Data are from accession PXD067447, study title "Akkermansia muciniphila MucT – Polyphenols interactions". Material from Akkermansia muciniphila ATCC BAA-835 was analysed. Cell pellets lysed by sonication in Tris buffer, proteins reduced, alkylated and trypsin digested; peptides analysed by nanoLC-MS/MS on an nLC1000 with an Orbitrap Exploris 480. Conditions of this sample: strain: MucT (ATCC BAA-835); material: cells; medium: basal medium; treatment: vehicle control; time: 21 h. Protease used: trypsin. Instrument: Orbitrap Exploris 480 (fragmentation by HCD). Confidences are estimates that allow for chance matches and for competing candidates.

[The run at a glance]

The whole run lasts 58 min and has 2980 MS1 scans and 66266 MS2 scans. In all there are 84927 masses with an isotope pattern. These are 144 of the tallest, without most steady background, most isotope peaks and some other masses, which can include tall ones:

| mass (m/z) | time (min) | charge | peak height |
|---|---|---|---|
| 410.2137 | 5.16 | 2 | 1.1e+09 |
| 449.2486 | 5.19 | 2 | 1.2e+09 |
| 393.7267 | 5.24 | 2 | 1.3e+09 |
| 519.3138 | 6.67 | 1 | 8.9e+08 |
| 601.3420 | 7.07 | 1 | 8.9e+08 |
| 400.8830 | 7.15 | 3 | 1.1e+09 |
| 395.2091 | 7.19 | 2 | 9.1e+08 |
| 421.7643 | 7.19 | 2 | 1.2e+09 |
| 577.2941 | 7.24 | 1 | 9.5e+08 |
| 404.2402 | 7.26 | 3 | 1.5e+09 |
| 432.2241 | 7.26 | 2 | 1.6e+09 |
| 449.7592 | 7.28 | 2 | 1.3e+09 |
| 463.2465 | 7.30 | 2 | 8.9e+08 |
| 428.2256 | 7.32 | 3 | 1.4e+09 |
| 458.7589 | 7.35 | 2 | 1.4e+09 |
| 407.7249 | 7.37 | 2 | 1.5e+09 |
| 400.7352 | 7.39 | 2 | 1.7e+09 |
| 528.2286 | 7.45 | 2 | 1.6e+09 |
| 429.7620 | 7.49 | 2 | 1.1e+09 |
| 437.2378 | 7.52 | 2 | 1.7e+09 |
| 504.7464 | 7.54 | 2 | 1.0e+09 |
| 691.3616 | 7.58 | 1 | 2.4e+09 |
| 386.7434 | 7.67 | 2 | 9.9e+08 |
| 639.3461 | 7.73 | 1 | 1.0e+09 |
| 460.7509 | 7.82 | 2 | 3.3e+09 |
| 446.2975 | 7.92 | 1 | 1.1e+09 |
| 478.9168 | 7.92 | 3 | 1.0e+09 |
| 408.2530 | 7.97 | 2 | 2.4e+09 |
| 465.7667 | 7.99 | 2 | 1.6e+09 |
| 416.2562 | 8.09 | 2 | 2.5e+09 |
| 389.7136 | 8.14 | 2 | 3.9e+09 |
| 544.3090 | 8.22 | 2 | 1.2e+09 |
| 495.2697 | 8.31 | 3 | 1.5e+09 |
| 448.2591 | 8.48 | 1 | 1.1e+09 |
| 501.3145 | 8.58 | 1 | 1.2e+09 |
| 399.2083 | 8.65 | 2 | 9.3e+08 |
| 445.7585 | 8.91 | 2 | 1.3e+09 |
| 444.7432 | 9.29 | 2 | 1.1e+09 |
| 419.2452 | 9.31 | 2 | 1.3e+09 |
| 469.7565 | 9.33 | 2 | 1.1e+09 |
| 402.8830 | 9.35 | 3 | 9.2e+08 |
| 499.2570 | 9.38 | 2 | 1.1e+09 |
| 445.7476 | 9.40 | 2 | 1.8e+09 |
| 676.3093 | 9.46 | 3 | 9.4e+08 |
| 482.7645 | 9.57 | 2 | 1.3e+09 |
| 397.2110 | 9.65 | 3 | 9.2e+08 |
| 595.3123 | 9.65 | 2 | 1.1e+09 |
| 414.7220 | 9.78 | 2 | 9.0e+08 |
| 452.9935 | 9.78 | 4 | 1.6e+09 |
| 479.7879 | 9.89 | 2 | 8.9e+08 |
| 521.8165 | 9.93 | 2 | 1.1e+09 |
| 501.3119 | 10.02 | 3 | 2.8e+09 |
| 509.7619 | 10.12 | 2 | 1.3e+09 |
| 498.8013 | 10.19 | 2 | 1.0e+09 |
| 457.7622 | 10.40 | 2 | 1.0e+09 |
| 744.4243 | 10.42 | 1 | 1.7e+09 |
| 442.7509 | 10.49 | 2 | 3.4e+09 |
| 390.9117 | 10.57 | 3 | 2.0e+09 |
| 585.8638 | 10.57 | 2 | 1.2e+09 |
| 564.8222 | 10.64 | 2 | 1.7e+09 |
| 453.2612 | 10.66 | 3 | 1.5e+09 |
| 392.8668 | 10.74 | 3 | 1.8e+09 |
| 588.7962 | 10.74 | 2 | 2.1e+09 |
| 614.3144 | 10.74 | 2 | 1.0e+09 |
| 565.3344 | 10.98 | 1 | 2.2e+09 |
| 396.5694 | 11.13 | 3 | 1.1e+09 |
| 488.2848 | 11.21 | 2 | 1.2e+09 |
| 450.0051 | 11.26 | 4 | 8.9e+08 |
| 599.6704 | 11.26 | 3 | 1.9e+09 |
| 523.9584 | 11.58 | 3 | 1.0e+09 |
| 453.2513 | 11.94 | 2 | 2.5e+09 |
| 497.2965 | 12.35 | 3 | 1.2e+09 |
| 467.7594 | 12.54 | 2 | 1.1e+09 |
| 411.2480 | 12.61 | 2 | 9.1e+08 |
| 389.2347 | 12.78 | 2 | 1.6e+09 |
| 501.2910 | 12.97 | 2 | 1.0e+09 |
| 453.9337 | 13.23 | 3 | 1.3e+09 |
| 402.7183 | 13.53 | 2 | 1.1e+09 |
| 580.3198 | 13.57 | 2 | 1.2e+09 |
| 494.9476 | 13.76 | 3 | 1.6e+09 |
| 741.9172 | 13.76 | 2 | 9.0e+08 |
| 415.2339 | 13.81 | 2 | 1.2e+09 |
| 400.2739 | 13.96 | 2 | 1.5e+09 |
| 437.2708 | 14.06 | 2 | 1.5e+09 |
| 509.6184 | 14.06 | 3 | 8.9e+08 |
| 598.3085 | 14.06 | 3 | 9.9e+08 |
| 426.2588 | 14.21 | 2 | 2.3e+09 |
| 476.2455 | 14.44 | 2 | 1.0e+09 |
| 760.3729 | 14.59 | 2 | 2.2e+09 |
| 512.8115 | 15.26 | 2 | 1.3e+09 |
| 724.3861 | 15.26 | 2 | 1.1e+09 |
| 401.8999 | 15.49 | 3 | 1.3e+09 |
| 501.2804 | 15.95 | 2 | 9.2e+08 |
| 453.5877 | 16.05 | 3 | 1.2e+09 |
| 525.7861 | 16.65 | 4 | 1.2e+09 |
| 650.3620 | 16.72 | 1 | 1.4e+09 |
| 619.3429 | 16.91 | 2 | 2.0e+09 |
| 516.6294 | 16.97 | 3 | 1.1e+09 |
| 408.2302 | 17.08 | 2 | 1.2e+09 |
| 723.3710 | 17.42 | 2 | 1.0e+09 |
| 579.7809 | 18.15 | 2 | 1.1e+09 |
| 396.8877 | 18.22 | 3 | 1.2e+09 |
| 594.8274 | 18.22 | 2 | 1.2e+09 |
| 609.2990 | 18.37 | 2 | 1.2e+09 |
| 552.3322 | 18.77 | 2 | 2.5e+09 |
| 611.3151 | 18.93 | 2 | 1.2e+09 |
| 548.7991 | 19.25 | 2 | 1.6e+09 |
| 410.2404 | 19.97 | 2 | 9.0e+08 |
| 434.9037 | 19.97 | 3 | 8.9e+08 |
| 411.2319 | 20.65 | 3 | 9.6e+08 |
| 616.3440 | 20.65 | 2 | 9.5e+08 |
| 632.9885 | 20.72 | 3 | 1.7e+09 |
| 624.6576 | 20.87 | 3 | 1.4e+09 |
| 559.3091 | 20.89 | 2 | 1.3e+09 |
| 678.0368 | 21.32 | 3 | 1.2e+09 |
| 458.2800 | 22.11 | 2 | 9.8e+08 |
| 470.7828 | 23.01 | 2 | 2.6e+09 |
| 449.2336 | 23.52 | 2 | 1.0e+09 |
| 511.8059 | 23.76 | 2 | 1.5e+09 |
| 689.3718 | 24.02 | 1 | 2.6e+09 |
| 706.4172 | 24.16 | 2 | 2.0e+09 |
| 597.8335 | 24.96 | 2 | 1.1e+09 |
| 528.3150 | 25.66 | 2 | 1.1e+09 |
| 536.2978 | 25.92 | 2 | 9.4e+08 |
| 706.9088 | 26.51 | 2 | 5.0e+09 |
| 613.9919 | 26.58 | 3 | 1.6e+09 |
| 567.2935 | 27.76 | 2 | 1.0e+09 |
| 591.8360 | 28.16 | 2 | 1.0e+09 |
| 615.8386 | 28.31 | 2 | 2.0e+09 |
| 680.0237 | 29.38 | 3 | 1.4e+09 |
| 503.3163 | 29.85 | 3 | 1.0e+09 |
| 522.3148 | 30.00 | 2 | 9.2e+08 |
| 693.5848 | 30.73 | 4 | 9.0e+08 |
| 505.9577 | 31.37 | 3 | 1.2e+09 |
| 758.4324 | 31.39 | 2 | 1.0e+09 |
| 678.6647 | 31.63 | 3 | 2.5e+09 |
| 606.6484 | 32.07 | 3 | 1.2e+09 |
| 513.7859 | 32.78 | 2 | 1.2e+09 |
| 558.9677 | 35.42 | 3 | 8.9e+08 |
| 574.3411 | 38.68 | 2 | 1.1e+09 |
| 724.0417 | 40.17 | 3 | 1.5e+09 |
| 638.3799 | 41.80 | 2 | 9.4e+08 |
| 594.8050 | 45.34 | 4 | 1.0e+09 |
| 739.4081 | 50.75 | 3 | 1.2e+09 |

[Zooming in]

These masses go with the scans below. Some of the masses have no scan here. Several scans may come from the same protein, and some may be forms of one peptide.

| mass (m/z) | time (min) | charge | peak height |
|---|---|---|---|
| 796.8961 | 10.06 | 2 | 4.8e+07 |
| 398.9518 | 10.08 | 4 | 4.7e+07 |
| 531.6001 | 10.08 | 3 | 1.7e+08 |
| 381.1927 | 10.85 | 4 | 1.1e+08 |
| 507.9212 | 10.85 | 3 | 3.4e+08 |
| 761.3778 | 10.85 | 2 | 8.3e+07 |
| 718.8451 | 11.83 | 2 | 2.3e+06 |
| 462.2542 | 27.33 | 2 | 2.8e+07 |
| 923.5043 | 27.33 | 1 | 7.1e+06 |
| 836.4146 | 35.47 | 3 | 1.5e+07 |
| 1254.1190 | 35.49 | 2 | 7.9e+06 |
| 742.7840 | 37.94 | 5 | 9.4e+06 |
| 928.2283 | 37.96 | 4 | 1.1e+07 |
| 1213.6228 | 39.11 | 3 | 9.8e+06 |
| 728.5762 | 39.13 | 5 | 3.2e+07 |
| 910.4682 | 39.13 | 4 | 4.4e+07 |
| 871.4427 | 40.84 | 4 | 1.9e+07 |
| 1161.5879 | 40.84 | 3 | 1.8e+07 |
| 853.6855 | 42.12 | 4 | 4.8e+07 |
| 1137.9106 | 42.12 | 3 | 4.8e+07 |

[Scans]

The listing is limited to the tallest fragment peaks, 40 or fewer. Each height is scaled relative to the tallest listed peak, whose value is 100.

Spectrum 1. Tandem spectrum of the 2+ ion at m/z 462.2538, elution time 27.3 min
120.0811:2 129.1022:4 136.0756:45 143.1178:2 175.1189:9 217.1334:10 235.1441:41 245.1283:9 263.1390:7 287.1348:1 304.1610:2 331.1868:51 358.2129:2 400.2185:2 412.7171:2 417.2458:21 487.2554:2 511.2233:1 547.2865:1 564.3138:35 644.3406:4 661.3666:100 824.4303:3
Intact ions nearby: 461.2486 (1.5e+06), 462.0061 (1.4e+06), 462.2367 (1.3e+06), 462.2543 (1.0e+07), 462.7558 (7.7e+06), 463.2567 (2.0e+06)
Peptide: VYPFIER
Est. probability: 0.99
Other candidates: none
From: Aminoglycoside phosphotransferase domain-containing protein (Amuc_0030, B2UL88)
Explained peaks: y1 (175.1189) | y2 (304.1610) | y3 (417.2458) | y4 (564.3138) | y5 (661.3666) | y5²⁺ (331.1868) | y6 (824.4303) | y6²⁺ (412.7171) | b2 (263.1390) | y2-NH3 (287.1348) | y3-NH3 (400.2185) | y4-NH3 (547.2865) | y5-NH3 (644.3406) | b2-H2O (245.1283) | a2 (235.1441) | int. PFI (358.2129) | int. PFIE (487.2554) | imm F (120.0811) | imm Y (136.0756)

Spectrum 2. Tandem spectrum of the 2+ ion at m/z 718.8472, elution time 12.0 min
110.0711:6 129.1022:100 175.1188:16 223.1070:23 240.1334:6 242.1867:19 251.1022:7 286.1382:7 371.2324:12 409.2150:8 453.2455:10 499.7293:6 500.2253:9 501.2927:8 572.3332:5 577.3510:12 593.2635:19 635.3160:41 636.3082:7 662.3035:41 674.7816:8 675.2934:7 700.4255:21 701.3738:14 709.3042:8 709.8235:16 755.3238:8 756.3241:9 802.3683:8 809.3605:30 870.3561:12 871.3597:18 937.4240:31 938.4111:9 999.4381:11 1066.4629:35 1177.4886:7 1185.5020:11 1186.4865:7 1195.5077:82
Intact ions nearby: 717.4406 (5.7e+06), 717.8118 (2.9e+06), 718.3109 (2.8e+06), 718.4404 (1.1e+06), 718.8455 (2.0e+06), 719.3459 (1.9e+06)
Peptide: LKEEQC[Propionamide]PEAYR
Est. probability: 0.90
Other candidates: none
From: Aminoglycoside phosphotransferase domain-containing protein (Amuc_0030, B2UL88)
Explained peaks: y1 (175.1188) | y3 (409.2150) | y5 (635.3160) | y6 (809.3605) | y7 (937.4240) | y8 (1066.4629) | y9 (1195.5077) | y10²⁺ (662.3035) | b2 (242.1867) | b3 (371.2324) | b6 (802.3683) | y9-H2O (1177.4886)

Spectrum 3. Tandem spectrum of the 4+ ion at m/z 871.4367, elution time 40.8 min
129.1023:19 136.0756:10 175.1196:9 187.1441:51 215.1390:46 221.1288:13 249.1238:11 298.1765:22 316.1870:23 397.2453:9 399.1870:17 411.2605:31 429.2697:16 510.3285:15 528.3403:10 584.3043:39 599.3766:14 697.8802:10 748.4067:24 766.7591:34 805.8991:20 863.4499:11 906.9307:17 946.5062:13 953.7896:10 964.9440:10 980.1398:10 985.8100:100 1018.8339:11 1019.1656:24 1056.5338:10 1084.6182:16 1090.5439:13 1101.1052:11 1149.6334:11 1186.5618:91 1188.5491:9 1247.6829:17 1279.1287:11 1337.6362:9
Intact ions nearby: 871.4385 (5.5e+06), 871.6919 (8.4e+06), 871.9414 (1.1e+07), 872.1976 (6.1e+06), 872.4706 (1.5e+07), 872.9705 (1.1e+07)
Peptide: TLTLVPSVDGKPYALDSDGNC[Propionamide]WRVYPFIER
Est. probability: 0.35
Other candidates: none
From: Aminoglycoside phosphotransferase domain-containing protein (Amuc_0030, B2UL88), if the peptide is right
Explained peaks: y1 (175.1196) | y12²⁺ (805.8991) | y14²⁺ (906.9307) | y19²⁺ (1186.5618) | y21²⁺ (1279.1287) | y25³⁺ (985.8100) | y26³⁺ (1018.8339) | y27³⁺ (1056.5338) | b2 (215.1390) | b3 (316.1870) | b4 (429.2697) | b5 (528.3403) | b3-H2O (298.1765) | b4-H2O (411.2605) | b5-H2O (510.3285) | a2 (187.1441) | int. LVPS (397.2453) | int. PSVD (399.1870) | int. PSVDGK (584.3043) | imm Y (136.0756) | y26³⁺ isotope (1019.1656)

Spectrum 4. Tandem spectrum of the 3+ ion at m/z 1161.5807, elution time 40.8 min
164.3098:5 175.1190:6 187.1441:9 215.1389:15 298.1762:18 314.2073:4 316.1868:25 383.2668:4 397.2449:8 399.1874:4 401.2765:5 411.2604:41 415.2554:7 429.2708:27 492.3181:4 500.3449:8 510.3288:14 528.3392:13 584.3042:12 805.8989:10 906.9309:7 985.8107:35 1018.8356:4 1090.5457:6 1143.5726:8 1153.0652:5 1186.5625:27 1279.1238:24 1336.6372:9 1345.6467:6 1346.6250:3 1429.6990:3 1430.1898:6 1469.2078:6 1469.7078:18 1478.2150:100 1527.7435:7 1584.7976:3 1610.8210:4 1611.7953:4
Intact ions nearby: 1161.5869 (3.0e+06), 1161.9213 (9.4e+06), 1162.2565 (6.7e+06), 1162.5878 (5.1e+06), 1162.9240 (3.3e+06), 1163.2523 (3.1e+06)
Peptide: TLTLVPSVDGKPYALDSDGNC[Propionamide]WRVYPFIER
Est. probability: 0.35
Other candidates: none
From: Aminoglycoside phosphotransferase domain-containing protein (Amuc_0030, B2UL88), if the peptide is right
Explained peaks: y1 (175.1190) | y12²⁺ (805.8989) | y14²⁺ (906.9309) | y19²⁺ (1186.5625) | y21²⁺ (1279.1238) | y22²⁺ (1336.6372) | y25²⁺ (1478.2150) | y26²⁺ (1527.7435) | b2 (215.1389) | b3 (316.1868) | b4 (429.2708) | b5 (528.3392) | y25-H2O²⁺ (1469.2078) | y25-NH3²⁺ (1469.7078) | b3-H2O (298.1762) | b4-H2O (411.2604) | b5-H2O (510.3288) | a2 (187.1441) | a4 (401.2765) | a5 (500.3449) | int. TLV (314.2073) | int. LVPS (397.2449) | int. PSVD (399.1874) | int. PSVDGK (584.3042)

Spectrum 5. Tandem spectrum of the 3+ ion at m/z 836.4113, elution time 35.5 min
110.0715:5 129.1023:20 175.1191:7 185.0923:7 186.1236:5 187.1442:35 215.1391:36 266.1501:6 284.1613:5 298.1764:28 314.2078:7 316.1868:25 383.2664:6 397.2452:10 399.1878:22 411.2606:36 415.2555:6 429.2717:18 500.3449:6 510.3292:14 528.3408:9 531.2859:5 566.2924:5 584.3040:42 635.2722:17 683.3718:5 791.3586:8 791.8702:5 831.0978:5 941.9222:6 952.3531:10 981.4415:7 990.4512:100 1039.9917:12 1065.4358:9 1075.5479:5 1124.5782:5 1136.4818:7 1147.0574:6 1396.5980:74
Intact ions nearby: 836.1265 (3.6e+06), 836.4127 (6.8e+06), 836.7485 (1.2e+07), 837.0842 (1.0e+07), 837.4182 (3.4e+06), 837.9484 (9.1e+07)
Peptide: TLTLVPSVDGKPYALDSDGNCWR
Est. probability: 0.99
Other candidates: none
From: Aminoglycoside phosphotransferase domain-containing protein (Amuc_0030, B2UL88)
Explained peaks: y1 (175.1191) | y5 (635.2722) | y8 (952.3531) | y9 (1065.4358) | y10 (1136.4818) | y12 (1396.5980) | y14²⁺ (791.3586) | y17²⁺ (941.9222) | y18²⁺ (990.4512) | y19²⁺ (1039.9917) | y21²⁺ (1147.0574) | b2 (215.1391) | b3 (316.1868) | b4 (429.2717) | b5 (528.3408) | y18-H2O²⁺ (981.4415) | b3-H2O (298.1764) | b4-H2O (411.2606) | b5-H2O (510.3292) | a2 (187.1442) | a5 (500.3449) | int. PS (185.0923) | int. GK (186.1236) | int. VPS-H2O (266.1501) | int. VPS (284.1613) | int. TLV (314.2078) | int. LVPS (397.2452) | int. PSVD (399.1878) | int. PSVDGK (584.3040)

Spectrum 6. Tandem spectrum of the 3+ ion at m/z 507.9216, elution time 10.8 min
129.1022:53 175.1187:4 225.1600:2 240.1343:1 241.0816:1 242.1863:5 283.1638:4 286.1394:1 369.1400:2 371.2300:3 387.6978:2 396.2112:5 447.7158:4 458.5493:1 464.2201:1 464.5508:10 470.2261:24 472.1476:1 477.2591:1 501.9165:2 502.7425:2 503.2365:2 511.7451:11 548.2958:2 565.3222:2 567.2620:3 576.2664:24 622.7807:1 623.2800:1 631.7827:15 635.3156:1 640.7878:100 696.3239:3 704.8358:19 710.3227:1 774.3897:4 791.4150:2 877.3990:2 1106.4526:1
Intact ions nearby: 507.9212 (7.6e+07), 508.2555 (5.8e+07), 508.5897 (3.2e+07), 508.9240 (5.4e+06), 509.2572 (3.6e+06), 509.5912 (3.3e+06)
Against scan 2, this peptide measures about 85.06 Da heavier. Recurring here: that scan's b2, b3 and y1. Shifted by that mass, divided by the ion's charge: that scan's y10²⁺ to 704.8358 (y11²⁺ here).
Peptide: LKEEQCPEAYRR
Est. probability: 0.99
Other candidates: none
From: Aminoglycoside phosphotransferase domain-containing protein (Amuc_0030, B2UL88)
Explained peaks: y1 (175.1187) | y4 (565.3222) | y4²⁺ (283.1638) | y6 (791.4150) | y6²⁺ (396.2112) | y7²⁺ (447.7158) | y8²⁺ (511.7451) | y9²⁺ (576.2664) | y10²⁺ (640.7878) | y11²⁺ (704.8358) | y11³⁺ (470.2261) | b2 (242.1863) | b3 (371.2300) | y3-NH3 (477.2591) | y4-NH3 (548.2958) | y6-NH3 (774.3897) | y6-NH3²⁺ (387.6978) | y7-NH3 (877.3990) | y8-H2O²⁺ (502.7425) | y8-NH3²⁺ (503.2365) | y9-H2O²⁺ (567.2620) | y10-H2O²⁺ (631.7827) | y11-NH3²⁺ (696.3239) | b2-NH3 (225.1600) | parent-H2O³⁺ (501.9165)

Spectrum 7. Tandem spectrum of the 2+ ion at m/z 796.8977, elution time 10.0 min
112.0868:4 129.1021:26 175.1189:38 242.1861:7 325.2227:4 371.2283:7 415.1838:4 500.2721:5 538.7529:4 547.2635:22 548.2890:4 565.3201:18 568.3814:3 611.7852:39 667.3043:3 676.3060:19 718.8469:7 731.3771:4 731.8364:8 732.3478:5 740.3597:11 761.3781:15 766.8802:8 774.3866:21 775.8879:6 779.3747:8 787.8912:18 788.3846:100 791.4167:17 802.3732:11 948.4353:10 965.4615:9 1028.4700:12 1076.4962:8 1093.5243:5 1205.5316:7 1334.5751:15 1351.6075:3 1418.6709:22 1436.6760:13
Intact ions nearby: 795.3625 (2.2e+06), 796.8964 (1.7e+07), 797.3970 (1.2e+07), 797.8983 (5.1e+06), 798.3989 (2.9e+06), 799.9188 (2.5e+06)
Compared with scan 6, this peptide measures about 71.04 Da heavier. The peaks in common include scan 6's b2, b3, y1, y4 and y6. Moved by the same mass, divided by the ion's charge: that scan's y8²⁺ to 547.2635, y9²⁺ to 611.7852, y10²⁺ to 676.3060, y11²⁺ to 740.3597.
Peptide: LKEEQC[Propionamide]PEAYRR
Est. probability: 0.90
Other candidates: none
From: Aminoglycoside phosphotransferase domain-containing protein (Amuc_0030, B2UL88)
Explained peaks: y1 (175.1189) | y4 (565.3201) | y6 (791.4167) | y7 (965.4615) | y8 (1093.5243) | y8²⁺ (547.2635) | y9²⁺ (611.7852) | y10 (1351.6075) | y10²⁺ (676.3060) | y11²⁺ (740.3597) | b2 (242.1861) | b3 (371.2283) | b4 (500.2721) | b6 (802.3732) | b8 (1028.4700) | b11 (1418.6709) | y4-NH3 (548.2890) | y6-NH3 (774.3866) | y7-NH3 (948.4353) | y8-NH3 (1076.4962) | y8-NH3²⁺ (538.7529) | y9-NH3 (1205.5316) | y10-NH3 (1334.5751) | y10-H2O²⁺ (667.3043) | y11-NH3²⁺ (731.8364) | parent-H2O²⁺ (787.8912) | parent-NH3²⁺ (788.3846) | imm R-NH3 (112.0868)

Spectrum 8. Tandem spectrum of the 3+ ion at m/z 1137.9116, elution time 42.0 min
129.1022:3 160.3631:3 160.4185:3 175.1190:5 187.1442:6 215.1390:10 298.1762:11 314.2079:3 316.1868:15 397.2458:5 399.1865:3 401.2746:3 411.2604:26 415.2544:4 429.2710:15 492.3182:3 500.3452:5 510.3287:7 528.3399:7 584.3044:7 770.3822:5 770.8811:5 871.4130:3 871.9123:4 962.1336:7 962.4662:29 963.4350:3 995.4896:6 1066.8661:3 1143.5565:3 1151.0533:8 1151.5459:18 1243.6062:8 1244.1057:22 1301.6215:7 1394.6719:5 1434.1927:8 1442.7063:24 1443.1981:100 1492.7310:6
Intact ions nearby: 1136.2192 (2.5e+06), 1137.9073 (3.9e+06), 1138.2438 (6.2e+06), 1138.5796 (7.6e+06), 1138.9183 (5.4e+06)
Compared with scan 5, this peptide measures about 904.50 Da heavier. Shared peaks include that scan's b2, b3, b4, b5 and y1. Shifted by that mass, divided by the ion's charge: that scan's y14²⁺ to 1243.6062 (y21²⁺ here), y18²⁺ to 1442.7063 (y25²⁺ here).
Peptide: TLTLVPSVDGKPYALDSDGNCWRVYPFIER
Est. probability: 0.90
Other candidates: none
From: Aminoglycoside phosphotransferase domain-containing protein (Amuc_0030, B2UL88)
Explained peaks: y1 (175.1190) | y12²⁺ (770.3822) | y14²⁺ (871.4130) | y19²⁺ (1151.0533) | y21²⁺ (1243.6062) | y25²⁺ (1442.7063) | b2 (215.1390) | b3 (316.1868) | b4 (429.2710) | b5 (528.3399) | y25-NH3²⁺ (1434.1927) | b3-H2O (298.1762) | b4-H2O (411.2604) | b5-H2O (510.3287) | a2 (187.1442) | a4 (401.2746) | a5 (500.3452) | int. TLV (314.2079) | int. LVPS (397.2458) | int. PSVD (399.1865) | int. PSVDGK (584.3044) | y12²⁺ isotope (770.8811) | y14²⁺ isotope (871.9123) | y19²⁺ isotope (1151.5459) | y21²⁺ isotope (1244.1057)

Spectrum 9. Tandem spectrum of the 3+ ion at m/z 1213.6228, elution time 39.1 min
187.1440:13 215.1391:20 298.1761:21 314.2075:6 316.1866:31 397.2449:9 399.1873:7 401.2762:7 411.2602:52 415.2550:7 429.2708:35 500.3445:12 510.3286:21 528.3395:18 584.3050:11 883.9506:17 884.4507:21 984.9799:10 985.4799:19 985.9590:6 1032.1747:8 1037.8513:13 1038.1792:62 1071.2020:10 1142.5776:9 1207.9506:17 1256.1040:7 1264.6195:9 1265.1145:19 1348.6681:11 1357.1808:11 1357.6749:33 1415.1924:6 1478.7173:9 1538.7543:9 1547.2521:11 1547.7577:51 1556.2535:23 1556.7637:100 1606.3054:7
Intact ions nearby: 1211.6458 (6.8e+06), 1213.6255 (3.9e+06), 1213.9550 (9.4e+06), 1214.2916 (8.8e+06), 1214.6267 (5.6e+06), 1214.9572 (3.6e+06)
Against scan 8, this peptide measures about 227.13 Da heavier. The peaks in common include scan 8's b2, b3, b4 and b5. Moved by the same mass, divided by the ion's charge: that scan's y12²⁺ to 883.9506 (y14²⁺ here), y14²⁺ to 984.9799 (y16²⁺ here), y19²⁺ to 1264.6195 (y21²⁺ here), y21²⁺ to 1357.1808 (y23²⁺ here), y25²⁺ to 1556.2535 (y27²⁺ here).
Peptide: TLTLVPSVDGKPYALDSDGNCWRVYPFIERAR
Est. probability: 0.90
Other candidates: none
From: Aminoglycoside phosphotransferase domain-containing protein (Amuc_0030, B2UL88)
Explained peaks: y14²⁺ (883.9506) | y16²⁺ (984.9799) | y21²⁺ (1264.6195) | y23²⁺ (1357.1808) | y27²⁺ (1556.2535) | b2 (215.1391) | b3 (316.1866) | b4 (429.2708) | b5 (528.3395) | y21-NH3²⁺ (1256.1040) | y23-NH3²⁺ (1348.6681) | y27-H2O²⁺ (1547.2521) | y27-NH3²⁺ (1547.7577) | b3-H2O (298.1761) | b4-H2O (411.2602) | b5-H2O (510.3286) | a2 (187.1440) | a4 (401.2762) | a5 (500.3445) | parent-NH3³⁺ (1207.9506) | int. TLV (314.2075) | int. LVPS (397.2449) | int. PSVD (399.1873) | int. PSVDGK (584.3050) | y14²⁺ isotope (884.4507) | y16²⁺ isotope (985.4799) | y21²⁺ isotope (1265.1145) | y23²⁺ isotope (1357.6749)

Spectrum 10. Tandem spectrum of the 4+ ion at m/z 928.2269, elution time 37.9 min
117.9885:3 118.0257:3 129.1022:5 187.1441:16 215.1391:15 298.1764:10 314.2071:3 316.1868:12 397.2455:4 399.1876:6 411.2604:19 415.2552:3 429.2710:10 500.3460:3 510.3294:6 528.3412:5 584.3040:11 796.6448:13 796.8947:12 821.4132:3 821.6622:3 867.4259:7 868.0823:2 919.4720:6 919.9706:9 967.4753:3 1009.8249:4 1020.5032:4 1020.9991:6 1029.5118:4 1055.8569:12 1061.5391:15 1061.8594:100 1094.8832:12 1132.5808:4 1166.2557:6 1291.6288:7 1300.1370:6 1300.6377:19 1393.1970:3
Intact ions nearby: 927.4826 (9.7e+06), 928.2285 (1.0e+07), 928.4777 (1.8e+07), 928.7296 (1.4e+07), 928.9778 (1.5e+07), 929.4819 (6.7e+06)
Peptide: TLTLVPSVDGKPYALDSDGNC[Propionamide]WRVYPFIERAR
Est. probability: 0.30
Other candidates: none
From: Aminoglycoside phosphotransferase domain-containing protein (Amuc_0030, B2UL88), if the peptide is right
Explained peaks: y14²⁺ (919.4720) | y16²⁺ (1020.5032) | y21²⁺ (1300.1370) | y27³⁺ (1061.5391) | b2 (215.1391) | b3 (316.1868) | b4 (429.2710) | b5 (528.3412) | y21-NH3²⁺ (1291.6288) | b3-H2O (298.1764) | b4-H2O (411.2604) | b5-H2O (510.3294) | a2 (187.1441) | a5 (500.3460) | int. TLV (314.2071) | int. LVPS (397.2455) | int. PSVD (399.1876) | int. PSVDGK (584.3040) | y14²⁺ isotope (919.9706) | y16²⁺ isotope (1020.9991)

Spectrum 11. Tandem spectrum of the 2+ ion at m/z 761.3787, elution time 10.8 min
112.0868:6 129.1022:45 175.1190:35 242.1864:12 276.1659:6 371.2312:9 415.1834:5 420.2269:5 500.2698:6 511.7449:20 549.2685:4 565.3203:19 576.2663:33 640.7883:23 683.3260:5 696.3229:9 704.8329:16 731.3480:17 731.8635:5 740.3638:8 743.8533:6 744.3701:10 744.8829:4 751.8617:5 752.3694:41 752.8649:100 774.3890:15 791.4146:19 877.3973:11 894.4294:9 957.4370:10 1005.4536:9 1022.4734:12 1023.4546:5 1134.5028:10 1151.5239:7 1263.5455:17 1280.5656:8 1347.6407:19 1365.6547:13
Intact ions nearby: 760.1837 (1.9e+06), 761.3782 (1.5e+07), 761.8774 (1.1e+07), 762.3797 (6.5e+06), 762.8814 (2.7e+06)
Same neutral mass as scan 6, at another charge and at about the same time. Recurring here: that scan's b3, y1, y4, y6, y8²⁺, y9²⁺, y10²⁺ and y11²⁺.
Peptide: LKEEQCPEAYRR
Est. probability: 0.99
Other candidates: none
From: Aminoglycoside phosphotransferase domain-containing protein (Amuc_0030, B2UL88)
Explained peaks: y1 (175.1190) | y4 (565.3203) | y6 (791.4146) | y7 (894.4294) | y8 (1022.4734) | y8²⁺ (511.7449) | y9 (1151.5239) | y9²⁺ (576.2663) | y10 (1280.5656) | y10²⁺ (640.7883) | y11²⁺ (704.8329) | b2 (242.1864) | b3 (371.2312) | b4 (500.2698) | b6 (731.3480) | b8 (957.4370) | b11 (1347.6407) | y6-NH3 (774.3890) | y7-NH3 (877.3973) | y8-NH3 (1005.4536) | y9-NH3 (1134.5028) | y10-NH3 (1263.5455) | y11-NH3²⁺ (696.3229) | parent-H2O²⁺ (752.3694) | parent-NH3²⁺ (752.8649) | imm R-NH3 (112.0868)

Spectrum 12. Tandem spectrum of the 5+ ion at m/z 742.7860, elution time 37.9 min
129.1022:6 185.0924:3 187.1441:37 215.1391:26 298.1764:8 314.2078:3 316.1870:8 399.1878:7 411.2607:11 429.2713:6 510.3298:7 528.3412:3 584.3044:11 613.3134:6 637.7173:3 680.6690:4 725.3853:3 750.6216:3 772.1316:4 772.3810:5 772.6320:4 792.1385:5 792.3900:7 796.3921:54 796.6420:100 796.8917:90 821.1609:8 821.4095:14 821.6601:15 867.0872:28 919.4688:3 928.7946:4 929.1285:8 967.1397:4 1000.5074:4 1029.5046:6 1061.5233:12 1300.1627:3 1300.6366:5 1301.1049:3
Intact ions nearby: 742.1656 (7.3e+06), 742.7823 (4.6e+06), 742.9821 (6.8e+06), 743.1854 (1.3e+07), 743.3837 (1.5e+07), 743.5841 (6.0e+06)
Peptide: TLTLVPSVDGKPYALDSDGNC[Propionamide]WRVYPFIERAR
Est. probability: 0.30
Other candidates: none
From: Aminoglycoside phosphotransferase domain-containing protein (Amuc_0030, B2UL88), if the peptide is right
Explained peaks: y14²⁺ (919.4688) | y14³⁺ (613.3134) | y16³⁺ (680.6690) | y21³⁺ (867.0872) | y23³⁺ (928.7946) | y24³⁺ (967.1397) | y27³⁺ (1061.5233) | b2 (215.1391) | b3 (316.1870) | b4 (429.2713) | b5 (528.3412) | b3-H2O (298.1764) | b4-H2O (411.2607) | b5-H2O (510.3298) | a2 (187.1441) | int. TLV (314.2078) | int. PSVD (399.1878) | int. PSVDGK (584.3044) | y23³⁺ isotope (929.1285)

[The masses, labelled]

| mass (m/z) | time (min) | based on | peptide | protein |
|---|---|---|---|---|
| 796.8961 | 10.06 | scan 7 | LKEEQC[Propionamide]PEAYRR | Aminoglycoside phosphotransferase domain-containing protein (B2UL88) |
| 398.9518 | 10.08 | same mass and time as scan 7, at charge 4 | LKEEQC[Propionamide]PEAYRR | Aminoglycoside phosphotransferase domain-containing protein (B2UL88) |
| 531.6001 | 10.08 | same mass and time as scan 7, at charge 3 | LKEEQC[Propionamide]PEAYRR | Aminoglycoside phosphotransferase domain-containing protein (B2UL88) |
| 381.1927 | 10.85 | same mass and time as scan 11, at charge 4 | LKEEQCPEAYRR | Aminoglycoside phosphotransferase domain-containing protein (B2UL88) |
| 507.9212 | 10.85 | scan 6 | LKEEQCPEAYRR | Aminoglycoside phosphotransferase domain-containing protein (B2UL88) |
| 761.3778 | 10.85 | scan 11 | LKEEQCPEAYRR | Aminoglycoside phosphotransferase domain-containing protein (B2UL88) |
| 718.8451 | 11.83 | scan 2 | LKEEQC[Propionamide]PEAYR | Aminoglycoside phosphotransferase domain-containing protein (B2UL88) |
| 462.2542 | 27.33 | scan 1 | VYPFIER | Aminoglycoside phosphotransferase domain-containing protein (B2UL88) |
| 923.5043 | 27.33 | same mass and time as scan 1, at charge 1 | VYPFIER | Aminoglycoside phosphotransferase domain-containing protein (B2UL88) |
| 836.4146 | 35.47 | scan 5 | TLTLVPSVDGKPYALDSDGNCWR | Aminoglycoside phosphotransferase domain-containing protein (B2UL88) |
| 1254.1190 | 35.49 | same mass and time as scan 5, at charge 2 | TLTLVPSVDGKPYALDSDGNCWR | Aminoglycoside phosphotransferase domain-containing protein (B2UL88) |
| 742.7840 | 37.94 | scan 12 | TLTLVPSVDGKPYALDSDGNC[Propionamide]WRVYPFIERAR (only a guess) | Aminoglycoside phosphotransferase domain-containing protein (B2UL88), if the peptide is right |
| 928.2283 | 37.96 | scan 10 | TLTLVPSVDGKPYALDSDGNC[Propionamide]WRVYPFIERAR (only a guess) | Aminoglycoside phosphotransferase domain-containing protein (B2UL88), if the peptide is right |
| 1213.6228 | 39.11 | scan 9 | TLTLVPSVDGKPYALDSDGNCWRVYPFIERAR | Aminoglycoside phosphotransferase domain-containing protein (B2UL88) |
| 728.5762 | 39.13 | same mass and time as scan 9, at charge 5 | TLTLVPSVDGKPYALDSDGNCWRVYPFIERAR | Aminoglycoside phosphotransferase domain-containing protein (B2UL88) |
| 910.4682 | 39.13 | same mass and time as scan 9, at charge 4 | TLTLVPSVDGKPYALDSDGNCWRVYPFIERAR | Aminoglycoside phosphotransferase domain-containing protein (B2UL88) |
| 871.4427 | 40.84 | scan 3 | TLTLVPSVDGKPYALDSDGNC[Propionamide]WRVYPFIER (only a guess) | Aminoglycoside phosphotransferase domain-containing protein (B2UL88), if the peptide is right |
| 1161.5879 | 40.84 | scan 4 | TLTLVPSVDGKPYALDSDGNC[Propionamide]WRVYPFIER (only a guess) | Aminoglycoside phosphotransferase domain-containing protein (B2UL88), if the peptide is right |
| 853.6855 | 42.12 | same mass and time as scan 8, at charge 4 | TLTLVPSVDGKPYALDSDGNCWRVYPFIER | Aminoglycoside phosphotransferase domain-containing protein (B2UL88) |
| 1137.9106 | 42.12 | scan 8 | TLTLVPSVDGKPYALDSDGNCWRVYPFIER | Aminoglycoside phosphotransferase domain-containing protein (B2UL88) |

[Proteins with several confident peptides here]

- Scans 1, 2, 5, 6, 7, 8, 9 and 11: 6 peptides of Aminoglycoside phosphotransferase domain-containing protein (Amuc_0030, B2UL88). These scans cover residues 76-119 of its 364 residues. Scans 3, 4, 10 and 12 may belong here too.